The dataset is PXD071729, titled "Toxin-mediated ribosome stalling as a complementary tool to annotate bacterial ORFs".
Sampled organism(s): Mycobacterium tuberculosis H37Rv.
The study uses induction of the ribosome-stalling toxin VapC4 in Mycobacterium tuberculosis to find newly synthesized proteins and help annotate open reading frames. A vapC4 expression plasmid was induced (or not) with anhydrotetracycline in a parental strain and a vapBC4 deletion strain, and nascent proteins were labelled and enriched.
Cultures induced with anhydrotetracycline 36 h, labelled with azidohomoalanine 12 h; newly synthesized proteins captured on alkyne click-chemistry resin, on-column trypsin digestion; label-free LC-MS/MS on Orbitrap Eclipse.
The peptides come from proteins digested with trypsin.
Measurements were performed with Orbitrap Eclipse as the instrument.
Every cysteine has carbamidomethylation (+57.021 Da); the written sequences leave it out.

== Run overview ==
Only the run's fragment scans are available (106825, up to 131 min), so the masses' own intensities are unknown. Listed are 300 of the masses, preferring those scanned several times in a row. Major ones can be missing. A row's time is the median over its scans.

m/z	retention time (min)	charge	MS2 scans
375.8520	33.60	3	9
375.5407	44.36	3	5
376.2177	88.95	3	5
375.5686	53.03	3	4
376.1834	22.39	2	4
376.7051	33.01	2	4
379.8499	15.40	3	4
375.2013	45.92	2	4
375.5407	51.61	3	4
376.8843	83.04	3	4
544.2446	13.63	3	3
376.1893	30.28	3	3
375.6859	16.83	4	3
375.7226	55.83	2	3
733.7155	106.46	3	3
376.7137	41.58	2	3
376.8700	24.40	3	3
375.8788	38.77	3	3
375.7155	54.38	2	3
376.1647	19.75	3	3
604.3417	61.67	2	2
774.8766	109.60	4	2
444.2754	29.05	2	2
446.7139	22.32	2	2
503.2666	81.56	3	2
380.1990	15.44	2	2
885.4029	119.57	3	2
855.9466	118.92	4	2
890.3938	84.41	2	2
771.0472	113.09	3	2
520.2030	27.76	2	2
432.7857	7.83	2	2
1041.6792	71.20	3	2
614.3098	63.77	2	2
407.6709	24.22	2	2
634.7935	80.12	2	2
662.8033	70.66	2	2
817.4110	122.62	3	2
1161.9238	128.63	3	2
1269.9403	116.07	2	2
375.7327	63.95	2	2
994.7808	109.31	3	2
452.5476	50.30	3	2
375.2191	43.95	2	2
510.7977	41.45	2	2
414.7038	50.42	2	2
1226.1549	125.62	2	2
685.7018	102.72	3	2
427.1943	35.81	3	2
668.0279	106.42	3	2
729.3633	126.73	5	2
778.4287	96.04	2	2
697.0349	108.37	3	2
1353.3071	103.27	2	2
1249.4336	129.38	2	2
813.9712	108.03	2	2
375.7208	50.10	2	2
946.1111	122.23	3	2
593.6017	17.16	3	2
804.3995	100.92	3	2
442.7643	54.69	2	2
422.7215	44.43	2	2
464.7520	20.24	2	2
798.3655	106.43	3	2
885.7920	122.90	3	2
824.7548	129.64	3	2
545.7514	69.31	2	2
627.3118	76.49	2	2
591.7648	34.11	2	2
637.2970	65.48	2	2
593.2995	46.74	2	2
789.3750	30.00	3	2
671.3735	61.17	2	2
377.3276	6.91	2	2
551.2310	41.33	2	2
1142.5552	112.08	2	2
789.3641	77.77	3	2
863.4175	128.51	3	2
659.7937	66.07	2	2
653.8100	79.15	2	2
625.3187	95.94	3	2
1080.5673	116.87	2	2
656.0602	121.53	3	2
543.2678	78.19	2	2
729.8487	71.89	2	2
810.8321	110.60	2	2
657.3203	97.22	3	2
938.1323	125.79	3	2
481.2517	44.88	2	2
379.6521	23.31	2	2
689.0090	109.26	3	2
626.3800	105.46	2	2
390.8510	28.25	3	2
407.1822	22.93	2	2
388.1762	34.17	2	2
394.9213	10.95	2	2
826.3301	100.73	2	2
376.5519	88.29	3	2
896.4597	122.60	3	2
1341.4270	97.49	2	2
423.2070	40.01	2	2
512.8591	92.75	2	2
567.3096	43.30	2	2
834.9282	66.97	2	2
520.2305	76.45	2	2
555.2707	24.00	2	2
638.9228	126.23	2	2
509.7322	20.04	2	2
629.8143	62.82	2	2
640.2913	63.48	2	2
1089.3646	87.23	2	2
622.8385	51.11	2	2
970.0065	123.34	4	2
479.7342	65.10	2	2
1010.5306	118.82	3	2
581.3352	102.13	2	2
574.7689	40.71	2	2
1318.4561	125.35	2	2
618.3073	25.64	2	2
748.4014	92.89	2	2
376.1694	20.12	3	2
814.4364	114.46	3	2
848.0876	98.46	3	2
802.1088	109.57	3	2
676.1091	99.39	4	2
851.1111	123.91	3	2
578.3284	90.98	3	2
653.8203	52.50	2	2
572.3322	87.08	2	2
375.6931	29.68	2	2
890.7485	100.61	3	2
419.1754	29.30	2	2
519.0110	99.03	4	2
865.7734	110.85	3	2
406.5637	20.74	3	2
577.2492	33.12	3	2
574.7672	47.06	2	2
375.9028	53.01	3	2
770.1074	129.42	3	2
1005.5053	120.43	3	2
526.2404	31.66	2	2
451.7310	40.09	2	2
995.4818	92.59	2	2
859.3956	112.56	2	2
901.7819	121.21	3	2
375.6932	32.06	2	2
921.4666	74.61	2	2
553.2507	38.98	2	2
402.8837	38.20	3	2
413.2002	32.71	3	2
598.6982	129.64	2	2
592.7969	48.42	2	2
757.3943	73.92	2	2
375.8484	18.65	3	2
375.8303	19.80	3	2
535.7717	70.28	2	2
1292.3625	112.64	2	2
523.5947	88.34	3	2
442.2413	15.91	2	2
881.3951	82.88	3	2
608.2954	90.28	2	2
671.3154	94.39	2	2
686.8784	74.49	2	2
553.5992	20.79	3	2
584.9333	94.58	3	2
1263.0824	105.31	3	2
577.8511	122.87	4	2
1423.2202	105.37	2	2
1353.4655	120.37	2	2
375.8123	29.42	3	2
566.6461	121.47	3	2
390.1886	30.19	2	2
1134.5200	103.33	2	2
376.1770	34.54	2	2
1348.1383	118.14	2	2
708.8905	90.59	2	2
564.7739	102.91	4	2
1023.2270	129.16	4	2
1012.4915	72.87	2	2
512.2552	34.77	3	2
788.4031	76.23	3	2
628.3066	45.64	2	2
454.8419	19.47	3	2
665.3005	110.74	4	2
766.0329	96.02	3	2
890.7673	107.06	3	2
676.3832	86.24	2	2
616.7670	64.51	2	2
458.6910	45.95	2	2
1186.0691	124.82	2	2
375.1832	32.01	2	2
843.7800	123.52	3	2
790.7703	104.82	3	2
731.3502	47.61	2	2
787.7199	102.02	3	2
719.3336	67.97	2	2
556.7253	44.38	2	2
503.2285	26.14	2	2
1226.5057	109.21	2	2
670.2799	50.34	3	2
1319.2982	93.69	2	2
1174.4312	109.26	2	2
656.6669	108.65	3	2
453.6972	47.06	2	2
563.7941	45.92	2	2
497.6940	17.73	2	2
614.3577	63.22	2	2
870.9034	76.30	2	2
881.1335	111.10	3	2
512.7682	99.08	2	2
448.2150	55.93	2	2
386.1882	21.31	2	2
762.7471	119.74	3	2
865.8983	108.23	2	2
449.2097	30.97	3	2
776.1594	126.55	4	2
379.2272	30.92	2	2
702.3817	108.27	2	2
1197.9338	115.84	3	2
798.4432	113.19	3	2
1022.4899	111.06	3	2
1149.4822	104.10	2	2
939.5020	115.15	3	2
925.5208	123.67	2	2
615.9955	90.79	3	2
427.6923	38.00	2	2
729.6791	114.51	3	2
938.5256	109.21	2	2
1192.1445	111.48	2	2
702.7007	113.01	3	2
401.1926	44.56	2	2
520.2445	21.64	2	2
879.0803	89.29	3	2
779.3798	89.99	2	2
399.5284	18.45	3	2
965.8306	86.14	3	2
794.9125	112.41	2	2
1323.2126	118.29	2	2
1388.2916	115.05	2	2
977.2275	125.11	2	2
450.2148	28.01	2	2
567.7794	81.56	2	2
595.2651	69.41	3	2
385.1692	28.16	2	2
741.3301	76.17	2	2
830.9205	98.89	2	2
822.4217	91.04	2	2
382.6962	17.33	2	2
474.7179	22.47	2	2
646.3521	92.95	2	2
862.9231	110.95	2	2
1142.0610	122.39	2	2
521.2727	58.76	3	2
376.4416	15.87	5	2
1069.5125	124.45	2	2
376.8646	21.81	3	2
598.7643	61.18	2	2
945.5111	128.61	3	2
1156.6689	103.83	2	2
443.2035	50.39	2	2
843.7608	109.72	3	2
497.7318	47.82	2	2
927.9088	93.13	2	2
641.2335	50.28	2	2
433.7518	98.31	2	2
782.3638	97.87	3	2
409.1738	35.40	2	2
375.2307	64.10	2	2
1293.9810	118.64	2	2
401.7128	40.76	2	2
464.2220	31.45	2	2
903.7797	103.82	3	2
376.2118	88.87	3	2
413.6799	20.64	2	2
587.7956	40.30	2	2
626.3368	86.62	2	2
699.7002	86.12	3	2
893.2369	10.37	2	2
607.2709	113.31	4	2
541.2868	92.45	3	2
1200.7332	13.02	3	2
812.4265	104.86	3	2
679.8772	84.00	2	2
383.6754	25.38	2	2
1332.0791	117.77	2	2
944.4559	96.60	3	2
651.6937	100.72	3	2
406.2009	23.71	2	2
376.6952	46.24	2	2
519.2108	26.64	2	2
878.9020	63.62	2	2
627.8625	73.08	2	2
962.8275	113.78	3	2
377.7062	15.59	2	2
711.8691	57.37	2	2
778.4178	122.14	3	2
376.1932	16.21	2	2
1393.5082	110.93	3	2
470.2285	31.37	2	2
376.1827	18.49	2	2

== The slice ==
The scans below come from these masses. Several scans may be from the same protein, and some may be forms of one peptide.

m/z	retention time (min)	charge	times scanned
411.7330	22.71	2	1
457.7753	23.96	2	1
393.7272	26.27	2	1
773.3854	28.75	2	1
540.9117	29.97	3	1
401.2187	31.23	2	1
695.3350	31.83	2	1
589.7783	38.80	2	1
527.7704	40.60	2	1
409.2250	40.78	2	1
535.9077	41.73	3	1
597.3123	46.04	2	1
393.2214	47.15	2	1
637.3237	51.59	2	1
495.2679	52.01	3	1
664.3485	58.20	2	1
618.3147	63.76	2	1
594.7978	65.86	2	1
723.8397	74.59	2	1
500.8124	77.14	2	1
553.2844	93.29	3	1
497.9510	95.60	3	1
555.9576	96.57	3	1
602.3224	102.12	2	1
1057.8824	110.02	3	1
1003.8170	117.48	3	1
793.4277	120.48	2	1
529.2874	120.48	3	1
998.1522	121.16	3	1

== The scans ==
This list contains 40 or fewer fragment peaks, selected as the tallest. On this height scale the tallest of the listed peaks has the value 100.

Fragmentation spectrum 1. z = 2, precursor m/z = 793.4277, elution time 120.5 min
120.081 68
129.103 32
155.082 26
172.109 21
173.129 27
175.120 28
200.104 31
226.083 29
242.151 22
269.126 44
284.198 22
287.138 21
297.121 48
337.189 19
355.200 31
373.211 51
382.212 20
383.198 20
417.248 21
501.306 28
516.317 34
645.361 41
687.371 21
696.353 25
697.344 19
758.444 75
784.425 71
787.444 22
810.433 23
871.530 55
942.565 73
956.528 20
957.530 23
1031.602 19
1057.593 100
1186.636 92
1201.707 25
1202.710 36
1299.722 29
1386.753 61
Candidate: QASLEDALLEVLER - confident, 99%
Fragment matches:
mz,ion
172.109,a2
175.120,y1
200.104,b2
269.126,b3-H2O
287.138,b3
382.212,b4-H2O
383.198,b4-NH3
417.248,y3
516.317,y4
645.361,y5
758.444,y6
784.425,prec-H2O 2+
871.530,y7
942.565,y8
1057.593,y9
1186.636,y10
1299.722,y11
1386.753,y12

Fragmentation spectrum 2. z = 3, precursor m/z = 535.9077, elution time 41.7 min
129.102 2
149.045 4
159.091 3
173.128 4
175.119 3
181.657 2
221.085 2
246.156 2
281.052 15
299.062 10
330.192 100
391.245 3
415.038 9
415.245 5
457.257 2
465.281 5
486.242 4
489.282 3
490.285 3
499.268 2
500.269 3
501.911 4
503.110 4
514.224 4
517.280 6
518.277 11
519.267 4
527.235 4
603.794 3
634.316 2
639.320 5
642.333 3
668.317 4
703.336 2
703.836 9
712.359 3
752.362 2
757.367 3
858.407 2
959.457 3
Candidate: WAGNSMTTN[Deamidated]GVSHSR - probable, 90%
Fragment matches:
mz,ion
159.091,imm. W
175.119,y1
486.242,y4
642.333,y6
757.367,y7
858.407,y8
959.457,y9

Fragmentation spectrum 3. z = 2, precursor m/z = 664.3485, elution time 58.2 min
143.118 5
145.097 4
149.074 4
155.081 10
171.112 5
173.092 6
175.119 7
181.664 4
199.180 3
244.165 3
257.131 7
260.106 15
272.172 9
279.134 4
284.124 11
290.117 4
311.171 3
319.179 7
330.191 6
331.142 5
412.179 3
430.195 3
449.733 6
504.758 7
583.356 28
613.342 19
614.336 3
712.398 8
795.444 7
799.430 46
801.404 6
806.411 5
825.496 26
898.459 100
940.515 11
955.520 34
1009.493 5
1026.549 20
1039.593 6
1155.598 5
Candidate: ATEAGVSEPTLPR - confident, 99%
Fragment matches:
mz,ion
145.097,a2
155.081,b2-H2O
173.092,b2
175.119,y1
272.172,y2
284.124,b3-H2O
412.179,b5-H2O
430.195,b5
583.356,y5
712.398,y6
799.430,y7
955.520,y9
1026.549,y10
1155.598,y11

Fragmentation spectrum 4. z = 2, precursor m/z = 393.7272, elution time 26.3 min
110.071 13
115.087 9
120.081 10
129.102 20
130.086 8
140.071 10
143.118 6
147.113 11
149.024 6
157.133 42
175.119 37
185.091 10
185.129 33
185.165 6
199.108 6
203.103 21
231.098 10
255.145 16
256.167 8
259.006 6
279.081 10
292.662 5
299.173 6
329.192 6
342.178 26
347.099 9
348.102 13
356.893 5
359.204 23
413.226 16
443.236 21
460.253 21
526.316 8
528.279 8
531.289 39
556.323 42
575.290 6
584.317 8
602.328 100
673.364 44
Candidate: LAAATPSR - confident, 99%
Fragment matches:
mz,ion
157.133,a2
175.119,y1
185.091,internal PS
185.129,b2
199.108,internal TP
256.167,b3
292.662,y6-H2O 2+
342.178,y3-NH3
359.204,y3
460.253,y4
531.289,y5
584.317,y6-H2O
602.328,y6
673.364,y7

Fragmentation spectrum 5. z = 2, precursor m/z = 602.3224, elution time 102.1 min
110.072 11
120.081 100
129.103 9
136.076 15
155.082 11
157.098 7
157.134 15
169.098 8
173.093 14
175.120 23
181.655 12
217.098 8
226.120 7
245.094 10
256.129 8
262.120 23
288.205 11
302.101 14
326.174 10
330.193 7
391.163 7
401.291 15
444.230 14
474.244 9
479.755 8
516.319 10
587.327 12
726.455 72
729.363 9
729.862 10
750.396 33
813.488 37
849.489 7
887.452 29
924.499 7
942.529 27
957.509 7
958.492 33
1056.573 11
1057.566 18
Candidate: FNESPLDLLR - confident, 99%
Fragment matches:
mz,ion
120.081,imm. F
175.120,y1
245.094,b2-NH3
262.120,b2
288.205,y2
326.174,internal PLD
391.163,b3
401.291,y3
516.319,y4
726.455,y6
813.488,y7
942.529,y8
1056.573,y9
Likely co-fragmented peptide: EAFGEDVVAHYLNNAR/3 at m/z 602.29, with y4 474.244, y5 587.327, y6 750.396, y7 887.452, y8 958.492, y9 1057.566

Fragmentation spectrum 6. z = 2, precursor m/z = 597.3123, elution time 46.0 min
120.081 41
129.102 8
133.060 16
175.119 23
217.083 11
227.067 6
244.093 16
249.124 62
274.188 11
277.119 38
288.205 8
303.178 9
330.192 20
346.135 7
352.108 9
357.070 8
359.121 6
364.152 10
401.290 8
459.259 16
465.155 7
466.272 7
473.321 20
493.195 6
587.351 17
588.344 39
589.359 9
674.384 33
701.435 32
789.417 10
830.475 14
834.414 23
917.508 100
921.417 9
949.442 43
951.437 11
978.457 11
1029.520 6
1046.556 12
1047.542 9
Candidate: FESEIDAVRK - confident, 99%
Fragment matches:
mz,ion
120.081,imm. F
129.102,y1-H2O
217.083,internal ES
249.124,a2
277.119,b2
364.152,b3
459.259,y8 2+
473.321,y4
493.195,b4
588.344,y5
701.435,y6
830.475,y7
917.508,y8
1046.556,y9
Likely co-fragmented peptide: DQDCSGELLR/2 at m/z 596.77, with y1 175.119, b2 244.093, y2 288.205, b3 359.121, y3 401.290, y5 587.351, y6 674.384, y7 834.414, y8 949.442

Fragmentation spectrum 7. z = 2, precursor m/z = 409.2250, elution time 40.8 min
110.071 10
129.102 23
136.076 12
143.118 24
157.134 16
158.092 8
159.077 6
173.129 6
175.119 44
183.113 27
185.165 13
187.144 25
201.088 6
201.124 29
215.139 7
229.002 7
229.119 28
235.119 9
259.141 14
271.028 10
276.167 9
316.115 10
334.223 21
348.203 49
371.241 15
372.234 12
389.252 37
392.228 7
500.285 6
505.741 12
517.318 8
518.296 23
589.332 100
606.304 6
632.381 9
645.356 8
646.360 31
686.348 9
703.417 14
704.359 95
Candidate: LDAELTR - confident, 99%
Fragment matches:
mz,ion
158.092,y1-NH3
175.119,y1
187.144,internal LT-CO
201.088,internal AE
201.124,a2
215.139,internal LT
229.119,b2
259.141,y2-NH3
276.167,y2
316.115,internal DAE
371.241,y3-H2O
389.252,y3
500.285,y4-H2O
518.296,y4
589.332,y5
686.348,y6-H2O
704.359,y6

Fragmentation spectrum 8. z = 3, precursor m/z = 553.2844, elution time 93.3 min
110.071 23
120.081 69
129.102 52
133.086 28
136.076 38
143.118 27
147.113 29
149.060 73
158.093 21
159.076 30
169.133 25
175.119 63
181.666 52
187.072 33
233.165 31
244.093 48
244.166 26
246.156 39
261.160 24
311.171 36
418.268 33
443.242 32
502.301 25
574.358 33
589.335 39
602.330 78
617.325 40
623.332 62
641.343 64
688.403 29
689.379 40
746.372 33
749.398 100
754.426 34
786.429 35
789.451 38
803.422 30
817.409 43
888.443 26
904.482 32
Candidate: GELAQISAAAEDEVVR - probable, 90%
Fragment matches:
mz,ion
158.093,y1-NH3
159.076,a2
175.119,y1
187.072,b2
502.301,y4
617.325,y5
746.372,y6
817.409,y7
888.443,y8
Likely co-fragmented peptide: KWGAPTITNDGVSIAK/3 at m/z 553.30, with y1 147.113, y4 418.268, b4 443.242, y6 574.358, b6 641.343, b7 754.426, y8 803.422

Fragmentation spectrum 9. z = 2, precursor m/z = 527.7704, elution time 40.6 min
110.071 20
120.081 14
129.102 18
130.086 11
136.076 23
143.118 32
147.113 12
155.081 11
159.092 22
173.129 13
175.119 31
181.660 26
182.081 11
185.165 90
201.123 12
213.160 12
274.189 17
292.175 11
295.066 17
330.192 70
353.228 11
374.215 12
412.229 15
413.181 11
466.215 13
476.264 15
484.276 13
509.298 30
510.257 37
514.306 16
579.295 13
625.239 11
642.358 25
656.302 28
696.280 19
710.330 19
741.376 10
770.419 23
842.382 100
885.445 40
Candidate: VIWEDGHAK - confident, 99%
Fragment matches:
mz,ion
110.071,imm. H
129.102,y1-H2O
130.086,y1-NH3
147.113,y1
159.092,imm. W
185.165,a2
201.123,y2-NH3
213.160,b2
412.229,y4
413.181,y7-NH3 2+
656.302,y6
842.382,y7

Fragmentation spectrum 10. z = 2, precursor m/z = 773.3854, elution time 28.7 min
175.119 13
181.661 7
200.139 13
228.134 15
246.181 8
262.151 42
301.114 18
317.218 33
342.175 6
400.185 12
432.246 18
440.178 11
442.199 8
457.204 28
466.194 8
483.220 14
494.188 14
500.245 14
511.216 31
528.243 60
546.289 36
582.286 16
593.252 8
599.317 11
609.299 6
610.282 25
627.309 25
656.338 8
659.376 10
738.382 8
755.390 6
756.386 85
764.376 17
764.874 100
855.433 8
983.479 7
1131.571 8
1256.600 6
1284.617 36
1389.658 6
Candidate: REELQAQQTAESR - confident, 99%
Fragment matches:
mz,ion
175.119,y1
262.151,y2
656.338,b5
764.376,prec-H2O 2+
764.874,prec-NH3 2+
855.433,b7
983.479,b8
1131.571,y10
1284.617,b11
1389.658,y12

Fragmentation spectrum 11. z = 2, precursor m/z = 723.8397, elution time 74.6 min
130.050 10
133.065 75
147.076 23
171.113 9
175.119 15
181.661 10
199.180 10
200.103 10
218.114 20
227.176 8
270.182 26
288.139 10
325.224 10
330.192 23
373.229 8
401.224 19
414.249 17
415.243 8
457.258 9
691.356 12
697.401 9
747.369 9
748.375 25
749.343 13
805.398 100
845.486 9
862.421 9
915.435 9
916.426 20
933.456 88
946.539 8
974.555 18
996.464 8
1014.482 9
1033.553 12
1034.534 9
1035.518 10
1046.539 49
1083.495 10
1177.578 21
Candidate: IPDFHMSSVSQAQ - probable, 90%
Fragment matches:
mz,ion
130.050,y1-NH3
147.076,y1
200.103,y2-H2O
218.114,y2
996.464,b9-H2O
1014.482,b9
1083.495,b10-H2O
Likely co-fragmented peptide: IGVMLQGGGGYPAAR/2 at m/z 723.88, with b2 171.113, y1 175.119, b3 270.182, b4 401.224, y4 414.249, y7 691.356, y8 748.375, y9 805.398, y10 933.456, y11 1046.539, y12 1177.578

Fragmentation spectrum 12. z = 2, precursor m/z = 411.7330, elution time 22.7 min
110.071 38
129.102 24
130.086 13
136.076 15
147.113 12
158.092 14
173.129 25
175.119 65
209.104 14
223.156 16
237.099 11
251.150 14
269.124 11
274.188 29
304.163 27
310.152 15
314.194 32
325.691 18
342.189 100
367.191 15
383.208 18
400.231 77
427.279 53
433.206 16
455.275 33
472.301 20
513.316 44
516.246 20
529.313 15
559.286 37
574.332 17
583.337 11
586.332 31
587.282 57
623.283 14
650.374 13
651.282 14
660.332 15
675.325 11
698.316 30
Candidate: ATHLPQR - probable, 95%
Fragment matches:
mz,ion
110.071,imm. H
158.092,y1-NH3
175.119,y1
310.152,b3
325.691,y5 2+
383.208,y3-NH3
400.231,y3
513.316,y4
650.374,y5
Likely co-fragmented peptide: RGQIQAM[Oxidation]EER/3 at m/z 411.87, with y2 304.163, b3 342.189, y3 433.206, b4 455.275, y5 651.282

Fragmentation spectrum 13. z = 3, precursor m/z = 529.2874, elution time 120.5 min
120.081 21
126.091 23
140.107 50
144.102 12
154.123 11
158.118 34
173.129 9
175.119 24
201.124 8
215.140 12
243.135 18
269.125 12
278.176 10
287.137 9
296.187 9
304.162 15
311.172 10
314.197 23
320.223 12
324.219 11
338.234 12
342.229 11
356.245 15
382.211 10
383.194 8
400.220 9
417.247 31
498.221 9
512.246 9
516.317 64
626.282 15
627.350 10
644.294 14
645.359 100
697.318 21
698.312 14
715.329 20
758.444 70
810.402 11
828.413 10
The same neutral mass as scan 1, in a different charge state and at about the same time. Recurring here: scan 1's b3, y1, y3, y4, y5 and y6.
Candidate: QASLEDALLEVLER - confident, 99%
Fragment matches:
mz,ion
173.129,internal SL-CO
175.119,y1
201.124,internal SL
215.140,internal LE-CO
243.135,internal LE
269.125,b3-H2O
287.137,b3
304.162,y2
382.211,b4-H2O
383.194,b4-NH3
400.220,b4
417.247,y3
516.317,y4
626.282,b6-H2O
627.350,y5-H2O
644.294,b6
645.359,y5
697.318,b7-H2O
715.329,b7
758.444,y6
810.402,b8-H2O
828.413,b8

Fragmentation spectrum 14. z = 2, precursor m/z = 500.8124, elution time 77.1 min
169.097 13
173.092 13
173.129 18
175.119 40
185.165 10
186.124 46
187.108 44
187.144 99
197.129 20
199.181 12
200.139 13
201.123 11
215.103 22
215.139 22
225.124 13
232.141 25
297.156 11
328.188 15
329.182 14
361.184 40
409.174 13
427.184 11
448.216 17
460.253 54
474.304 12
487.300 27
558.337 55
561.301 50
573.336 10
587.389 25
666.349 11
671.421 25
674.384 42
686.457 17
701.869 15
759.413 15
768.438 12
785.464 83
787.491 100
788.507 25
Candidate: NVTVISIVR - confident, 99%
Fragment matches:
mz,ion
175.119,y1
186.124,a2
297.156,b3-H2O
474.304,y4
587.389,y5
686.457,y6
Likely co-fragmented peptide: TLNLAAQLR/2 at m/z 500.30, with b2 215.139, b3 329.182, y4 487.300, y5 558.337, y6 671.421, y7 785.464

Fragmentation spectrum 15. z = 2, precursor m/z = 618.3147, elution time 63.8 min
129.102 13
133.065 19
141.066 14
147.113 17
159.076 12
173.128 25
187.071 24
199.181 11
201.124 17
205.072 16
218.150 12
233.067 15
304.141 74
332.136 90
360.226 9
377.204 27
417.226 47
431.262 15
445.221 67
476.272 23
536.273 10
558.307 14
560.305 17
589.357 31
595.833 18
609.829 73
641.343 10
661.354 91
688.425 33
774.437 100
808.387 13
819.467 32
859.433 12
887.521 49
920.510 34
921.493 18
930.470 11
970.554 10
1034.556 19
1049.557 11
Candidate: ADETMVLVTEK - confident, 99%
Fragment matches:
mz,ion
129.102,y1-H2O
147.113,y1
159.076,a2
187.071,b2
377.204,y3
476.272,y4
589.357,y5
688.425,y6
819.467,y7
859.433,b8
920.510,y8
1049.557,y9

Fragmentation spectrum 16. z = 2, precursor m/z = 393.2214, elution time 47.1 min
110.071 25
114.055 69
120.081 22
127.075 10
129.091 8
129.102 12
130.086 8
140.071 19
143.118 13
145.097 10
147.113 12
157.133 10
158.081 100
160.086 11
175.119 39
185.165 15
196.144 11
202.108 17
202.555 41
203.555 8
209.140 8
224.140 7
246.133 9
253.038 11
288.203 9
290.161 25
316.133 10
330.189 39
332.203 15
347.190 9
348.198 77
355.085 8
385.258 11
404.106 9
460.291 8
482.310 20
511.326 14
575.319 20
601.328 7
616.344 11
Candidate: TAMPPLR - probable, 90%
Fragment matches:
mz,ion
145.097,a2
175.119,y1
288.203,y2
385.258,y3
482.310,y4

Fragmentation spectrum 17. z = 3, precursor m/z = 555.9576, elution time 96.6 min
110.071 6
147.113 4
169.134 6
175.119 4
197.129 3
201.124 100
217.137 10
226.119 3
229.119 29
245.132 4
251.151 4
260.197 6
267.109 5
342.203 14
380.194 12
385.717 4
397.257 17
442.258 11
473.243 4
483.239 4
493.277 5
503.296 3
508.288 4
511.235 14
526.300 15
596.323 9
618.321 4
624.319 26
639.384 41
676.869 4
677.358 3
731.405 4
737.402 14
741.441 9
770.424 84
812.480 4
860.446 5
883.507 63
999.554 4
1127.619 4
Candidate: QLADLQHELDSLQR - probable, 90%
Fragment matches:
mz,ion
110.071,imm. H
175.119,y1
503.296,y4
618.321,y5
731.405,y6
860.446,y7
Likely co-fragmented peptide: DIIMLEHIK/2 at m/z 556.31, with y1 147.113, b2 229.119, y2 260.197, b3 342.203, y3 397.257, b4 473.243, y4 526.300, y5 639.384, y6 770.424, y7 883.507

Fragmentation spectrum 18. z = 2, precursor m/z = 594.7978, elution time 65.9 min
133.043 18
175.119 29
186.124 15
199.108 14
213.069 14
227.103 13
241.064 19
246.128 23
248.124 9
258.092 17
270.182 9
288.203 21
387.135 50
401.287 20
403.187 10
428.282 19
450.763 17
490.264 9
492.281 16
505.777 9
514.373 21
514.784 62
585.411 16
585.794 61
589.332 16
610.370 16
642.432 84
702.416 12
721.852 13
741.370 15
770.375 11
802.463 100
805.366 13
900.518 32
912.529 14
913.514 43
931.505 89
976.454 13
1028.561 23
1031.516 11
Candidate: CPECGAILLR - confident, 99%
Fragment matches:
mz,ion
133.043,a1
175.119,y1
199.108,internal PE-CO
227.103,internal PE
258.092,b2
288.203,y2
387.135,b3
401.287,y3
505.777,y9-H2O 2+
514.373,y4
514.784,y9 2+
585.411,y5
585.794,prec-H2O 2+
642.432,y6
802.463,y7
931.505,y8
1028.561,y9

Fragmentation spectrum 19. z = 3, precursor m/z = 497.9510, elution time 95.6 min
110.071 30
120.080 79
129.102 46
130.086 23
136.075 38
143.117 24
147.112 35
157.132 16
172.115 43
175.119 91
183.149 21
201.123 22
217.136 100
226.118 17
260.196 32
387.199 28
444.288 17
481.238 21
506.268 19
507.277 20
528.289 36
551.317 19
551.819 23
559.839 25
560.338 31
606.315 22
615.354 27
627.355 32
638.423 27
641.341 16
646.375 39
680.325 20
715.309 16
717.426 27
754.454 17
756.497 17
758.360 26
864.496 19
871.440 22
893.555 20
Candidate: MIEPQHAVNIVLK - probable, 90%
Fragment matches:
mz,ion
110.071,imm. H
129.102,y1-H2O
130.086,y1-NH3
147.112,y1
217.136,a2
260.196,y2
559.839,y10 2+
560.338,y10 2+ M+1
615.354,y11-H2O 2+
756.497,y7
893.555,y8

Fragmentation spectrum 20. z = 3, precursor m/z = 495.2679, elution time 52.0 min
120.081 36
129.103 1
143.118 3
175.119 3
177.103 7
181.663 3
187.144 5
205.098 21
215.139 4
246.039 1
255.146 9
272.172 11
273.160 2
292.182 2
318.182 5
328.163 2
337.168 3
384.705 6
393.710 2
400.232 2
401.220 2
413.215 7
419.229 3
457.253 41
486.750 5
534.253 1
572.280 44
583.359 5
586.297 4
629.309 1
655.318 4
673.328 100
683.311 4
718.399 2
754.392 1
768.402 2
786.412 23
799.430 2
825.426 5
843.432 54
Compared with scan 3, the neutral mass is about 156.10 Da heavier. Shared peaks include that scan's y1, y2, y5 and y7. Moved by the same mass: scan 3's b5 to 586.297 (b6 here).
Candidate: RATEAGVSEPTLPR - probable, 90%
Fragment matches:
mz,ion
175.119,y1
255.146,y2-NH3
272.172,y2
292.182,y5 2+
583.359,y5
586.297,b6
754.392,b8-H2O
799.430,y7
Likely co-fragmented peptide: FGLTDGQPR/2 at m/z 495.75, with b2 205.098, b3 318.182, y3 400.232, b4 419.229, y4 457.253, b5 534.253, y5 572.280, y6 673.328, y7 786.412, y8 843.432

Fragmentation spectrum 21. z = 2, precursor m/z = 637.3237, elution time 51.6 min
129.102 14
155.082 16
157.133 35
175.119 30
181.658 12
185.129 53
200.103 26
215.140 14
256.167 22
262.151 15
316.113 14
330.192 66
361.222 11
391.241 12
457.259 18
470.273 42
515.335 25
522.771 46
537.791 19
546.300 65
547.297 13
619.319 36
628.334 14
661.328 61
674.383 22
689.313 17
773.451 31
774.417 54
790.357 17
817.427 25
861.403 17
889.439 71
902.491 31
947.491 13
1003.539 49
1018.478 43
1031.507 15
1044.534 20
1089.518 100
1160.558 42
Candidate: IAAEDLDGQVSR - confident, 99%
Fragment matches:
mz,ion
157.133,a2
175.119,y1
185.129,b2
256.167,b3
262.151,y2
316.113,internal AED
361.222,y3
546.300,y5
661.328,y6
774.417,y7
889.439,y8
1018.478,y9
1089.518,y10
1160.558,y11
Likely co-fragmented peptide: AGAATEVELKER/2 at m/z 637.34, with b3 200.103, y5 674.383, y6 773.451, y7 902.491, y8 1003.539

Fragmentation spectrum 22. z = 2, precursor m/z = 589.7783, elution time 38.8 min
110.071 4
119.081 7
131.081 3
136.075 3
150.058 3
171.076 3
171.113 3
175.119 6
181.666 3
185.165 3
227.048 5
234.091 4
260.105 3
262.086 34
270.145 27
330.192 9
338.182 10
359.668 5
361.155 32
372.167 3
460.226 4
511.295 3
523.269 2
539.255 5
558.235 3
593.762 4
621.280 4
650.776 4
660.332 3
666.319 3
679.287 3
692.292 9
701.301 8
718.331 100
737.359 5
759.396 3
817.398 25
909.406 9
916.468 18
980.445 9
Candidate: TPAGDAVNDYR - probable, 95%
Fragment matches:
mz,ion
136.075,imm. Y
171.113,a2
175.119,y1
270.145,b3
338.182,y2
539.255,y10 2+
666.319,y5
737.359,y6
909.406,y8
980.445,y9
Likely co-fragmented peptide: TCVVPGCGATR/2 at m/z 589.28, with b2 262.086, b3 361.155, y6 621.280, y7 718.331, y8 817.398, y9 916.468

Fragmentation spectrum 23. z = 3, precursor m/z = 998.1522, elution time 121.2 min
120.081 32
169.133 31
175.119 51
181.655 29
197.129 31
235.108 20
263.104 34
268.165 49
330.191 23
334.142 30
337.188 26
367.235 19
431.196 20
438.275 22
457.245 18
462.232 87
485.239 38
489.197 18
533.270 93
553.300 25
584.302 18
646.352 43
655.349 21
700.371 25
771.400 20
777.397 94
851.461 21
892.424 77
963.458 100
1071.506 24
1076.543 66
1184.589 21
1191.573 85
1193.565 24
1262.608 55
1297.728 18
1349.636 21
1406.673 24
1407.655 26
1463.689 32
Candidate: FDAPVAVAADNLIMTGGSADLADMIAGTER - confident, 99%
Fragment matches:
mz,ion
120.081,imm. F
169.133,internal PV-CO
175.119,y1
197.129,internal PV
235.108,a2
263.104,b2
268.165,internal APV
334.142,b3
367.235,internal PVAV
431.196,b4
438.275,internal PVAVA
462.232,y4
533.270,y5
646.352,y6
700.371,b7
771.400,b8
777.397,y7
892.424,y8
963.458,y9
1071.506,b11
1076.543,y10
1184.589,b12
1191.573,y11
1262.608,y12
1349.636,y13
1406.673,y14
1463.689,y15

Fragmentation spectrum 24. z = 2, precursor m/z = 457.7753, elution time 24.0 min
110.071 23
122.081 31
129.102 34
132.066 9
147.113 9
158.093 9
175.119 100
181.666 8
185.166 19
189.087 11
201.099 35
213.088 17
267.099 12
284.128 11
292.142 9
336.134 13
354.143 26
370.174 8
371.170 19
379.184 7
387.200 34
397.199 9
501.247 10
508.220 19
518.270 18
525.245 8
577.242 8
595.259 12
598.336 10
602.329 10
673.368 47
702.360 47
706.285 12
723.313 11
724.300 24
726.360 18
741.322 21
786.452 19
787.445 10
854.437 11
Relative to scan 4, this peptide measures about 128.10 Da heavier. Recurring here: scan 4's y1, y6 and y7.
Candidate: KLAAATPSR - confident, 99%
Fragment matches:
mz,ion
158.093,y1-NH3
175.119,y1
602.329,y6
673.368,y7
786.452,y8

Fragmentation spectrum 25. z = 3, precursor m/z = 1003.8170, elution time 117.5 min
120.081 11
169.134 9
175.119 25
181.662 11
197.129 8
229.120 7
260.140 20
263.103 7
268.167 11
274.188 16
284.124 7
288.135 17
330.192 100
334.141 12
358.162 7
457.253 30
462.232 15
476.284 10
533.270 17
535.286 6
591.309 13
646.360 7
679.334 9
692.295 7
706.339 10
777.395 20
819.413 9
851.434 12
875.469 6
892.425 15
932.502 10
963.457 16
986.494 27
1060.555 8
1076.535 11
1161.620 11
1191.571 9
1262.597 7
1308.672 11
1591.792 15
Candidate: FDAPVAVAADNLIM[Oxidation]TGGSADLADMIAGTER at M+1 - probable, 90%
Fragment matches:
mz,ion
120.081,imm. F
175.119,y1
263.103,b2
268.167,internal APV
284.124,internal DAP
334.141,b3
462.232,y4
533.270,y5
646.360,y6
777.395,y7
892.425,y8
963.457,y9
1076.535,y10
1191.571,y11
1262.597,y12

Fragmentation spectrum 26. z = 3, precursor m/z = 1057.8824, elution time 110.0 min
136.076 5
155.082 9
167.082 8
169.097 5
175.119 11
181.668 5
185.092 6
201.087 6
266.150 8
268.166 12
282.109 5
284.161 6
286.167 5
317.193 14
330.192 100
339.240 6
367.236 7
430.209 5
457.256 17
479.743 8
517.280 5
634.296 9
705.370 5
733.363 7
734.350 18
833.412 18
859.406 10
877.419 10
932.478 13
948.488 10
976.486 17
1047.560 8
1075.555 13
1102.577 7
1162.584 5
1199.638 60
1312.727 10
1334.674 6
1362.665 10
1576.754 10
Candidate: RGDSAFVGSVVSAEVDPSVLPGLVVSSQDAAR - confident, 99%
Fragment matches:
mz,ion
155.082,internal PG
167.082,internal PS-H2O
175.119,y1
185.092,internal PS
201.087,internal AE
266.150,internal PSV-H2O
268.166,internal LPG
284.161,internal PSV
317.193,y3
367.236,internal VLPG
430.209,b9-H2O 2+
479.743,b10-H2O 2+
634.296,b6
705.370,a7
733.363,b7
734.350,y7
833.412,y8
859.406,b9-H2O
877.419,b9
932.478,y9
948.488,a10
976.486,b10
1047.560,a11
1075.555,b11
1102.577,y11
1162.584,b12
1199.638,y12
1312.727,y13
1334.674,a14
1362.665,b14
1576.754,b16

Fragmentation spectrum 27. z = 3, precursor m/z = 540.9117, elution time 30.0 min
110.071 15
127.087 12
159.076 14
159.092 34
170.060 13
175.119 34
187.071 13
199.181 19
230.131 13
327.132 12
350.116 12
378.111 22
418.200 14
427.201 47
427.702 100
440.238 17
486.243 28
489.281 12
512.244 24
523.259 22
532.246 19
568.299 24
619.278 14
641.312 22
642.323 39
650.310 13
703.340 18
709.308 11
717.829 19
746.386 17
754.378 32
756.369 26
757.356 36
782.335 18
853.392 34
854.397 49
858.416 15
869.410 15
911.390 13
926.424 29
Compared with scan 2, the neutral mass is about 15.01 Da heavier. Shared peaks include that scan's y1, y4 and y6.
Candidate: WAGNSM[Oxidation]TTNGVSHSR - probable, 90%
Fragment matches:
mz,ion
110.071,imm. H
159.092,imm. W
175.119,y1
230.131,a2
486.243,y4
642.323,y6
709.308,y14-NH3 2+
717.829,y14 2+
756.369,y7
Likely co-fragmented peptide: GPGDWQAGHR/2 at m/z 540.75, with b4 327.132, y4 440.238, y5 568.299, y6 754.378, y8 926.424

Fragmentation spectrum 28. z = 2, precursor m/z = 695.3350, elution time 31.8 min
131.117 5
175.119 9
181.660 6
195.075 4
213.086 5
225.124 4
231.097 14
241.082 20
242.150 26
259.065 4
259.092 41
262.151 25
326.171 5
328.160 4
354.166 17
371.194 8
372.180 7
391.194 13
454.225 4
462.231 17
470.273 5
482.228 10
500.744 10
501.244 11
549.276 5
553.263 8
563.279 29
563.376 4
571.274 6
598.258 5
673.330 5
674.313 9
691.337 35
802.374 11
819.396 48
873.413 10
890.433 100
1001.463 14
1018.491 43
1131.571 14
Relative to scan 10, the neutral mass is about 156.10 Da lighter. Shared peaks include scan 10's y1, y2 and y10.
Candidate: EELQAQQTAESR - confident, 99%
Fragment matches:
mz,ion
175.119,y1
231.097,a2
241.082,b2-H2O
242.150,internal LQ
259.092,b2
262.151,y2
328.160,internal QAQ
354.166,b3-H2O
371.194,internal ELQ
372.180,b3
391.194,y3
462.231,y4
482.228,b4-H2O
500.744,y9-H2O 2+
501.244,y9-H2O 2+ M+1
553.263,b5-H2O
563.279,y5
571.274,b5
673.330,y6-H2O
674.313,y6-NH3
691.337,y6
802.374,y7-NH3
819.396,y7
873.413,y8-NH3
890.433,y8
1001.463,y9-NH3
1018.491,y9
1131.571,y10

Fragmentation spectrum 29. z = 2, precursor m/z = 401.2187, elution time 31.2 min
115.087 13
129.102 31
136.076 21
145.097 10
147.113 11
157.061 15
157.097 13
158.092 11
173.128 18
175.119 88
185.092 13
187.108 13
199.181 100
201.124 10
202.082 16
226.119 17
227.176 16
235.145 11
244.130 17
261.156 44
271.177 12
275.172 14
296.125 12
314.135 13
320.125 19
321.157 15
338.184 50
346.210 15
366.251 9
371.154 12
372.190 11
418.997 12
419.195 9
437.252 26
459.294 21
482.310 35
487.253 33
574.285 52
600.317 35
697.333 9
Candidate: TAM[Oxidation]PPLR - probable, 85% or none of these - unlikely, 15%
Fragment matches:
mz,ion
145.097,a2
158.092,y1-NH3
175.119,y1
271.177,y2-NH3
320.125,b3
482.310,y4

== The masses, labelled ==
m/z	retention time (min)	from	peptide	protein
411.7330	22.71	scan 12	ATHLPQR	Rv2229c
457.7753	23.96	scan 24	KLAAATPSR	Probable sugar transferase (P71795)
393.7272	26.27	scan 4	LAAATPSR	Probable sugar transferase (P71795)
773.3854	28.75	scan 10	REELQAQQTAESR	Rv2229c
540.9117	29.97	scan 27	WAGNSM[Oxidation]TTNGVSHSR	Conserved protein (P71898)
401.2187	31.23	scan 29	TAM[Oxidation]PPLR	Conserved protein (P71898)
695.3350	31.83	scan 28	EELQAQQTAESR	Rv2229c
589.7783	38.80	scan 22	TPAGDAVNDYR	pyrD
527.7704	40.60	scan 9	VIWEDGHAK	Probable sugar transferase (P71795)
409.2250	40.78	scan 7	LDAELTR	Rv2229c
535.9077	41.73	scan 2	WAGNSMTTN[Deamidated]GVSHSR	Conserved protein (P71898)
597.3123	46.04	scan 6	FESEIDAVRK	Rv2229c
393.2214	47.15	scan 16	TAMPPLR	Conserved protein (P71898)
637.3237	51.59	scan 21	IAAEDLDGQVSR	Rv2229c
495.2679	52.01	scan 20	RATEAGVSEPTLPR	Conserved protein (P71898)
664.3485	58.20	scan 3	ATEAGVSEPTLPR	Conserved protein (P71898)
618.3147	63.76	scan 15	ADETMVLVTEK	Conserved protein (P71898)
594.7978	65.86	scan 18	CPECGAILLR	Rv2229c
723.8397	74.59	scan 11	IPDFHMSSVSQAQ	Conserved protein (P71898)
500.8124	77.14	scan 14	NVTVISIVR	Conserved protein (P71898)
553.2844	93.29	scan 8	GELAQISAAAEDEVVR	Rv2229c
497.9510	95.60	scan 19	MIEPQHAVNIVLK	Conserved protein (P71898)
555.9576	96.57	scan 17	QLADLQHELDSLQR	Rv2229c
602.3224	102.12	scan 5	FNESPLDLLR	Conserved protein (P71898)
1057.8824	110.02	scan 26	RGDSAFVGSVVSAEVDPSVLPGLVVSSQDAAR	Conserved protein (P71898)
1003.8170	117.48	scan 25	FDAPVAVAADNLIM[Oxidation]TGGSADLADMIAGTER at M+1	Conserved protein (P71898)
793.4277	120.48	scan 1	QASLEDALLEVLER	Rv2229c
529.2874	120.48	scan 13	QASLEDALLEVLER	Rv2229c
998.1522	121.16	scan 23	FDAPVAVAADNLIMTGGSADLADMIAGTER	Conserved protein (P71898)

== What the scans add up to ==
- Scans 1, 6, 7, 8, 10, 12, 13, 17, 18, 21 and 28: 10 peptides of Uncharacterized protein Rv2229c (Rv2229c, P9WLH3). These scans cover residues 17-23, 28-34, 56-77, 95-108, 110-136 and 214-239 of its 245 residues.
- Scans 2, 3, 5, 11, 14, 15, 16, 19, 20, 23, 25, 26, 27 and 29: 11 peptides of Conserved protein (Rv2314c, P71898). These scans cover residues 1-13, 21-31, 38-93, 332-361, 406-429 and 438-457 of its 457 residues.
- Scans 4, 9 and 24: 3 peptides of Probable sugar transferase (Rv1516c, P71795). These scans cover residues 130-138 and 311-319 of its 336 residues.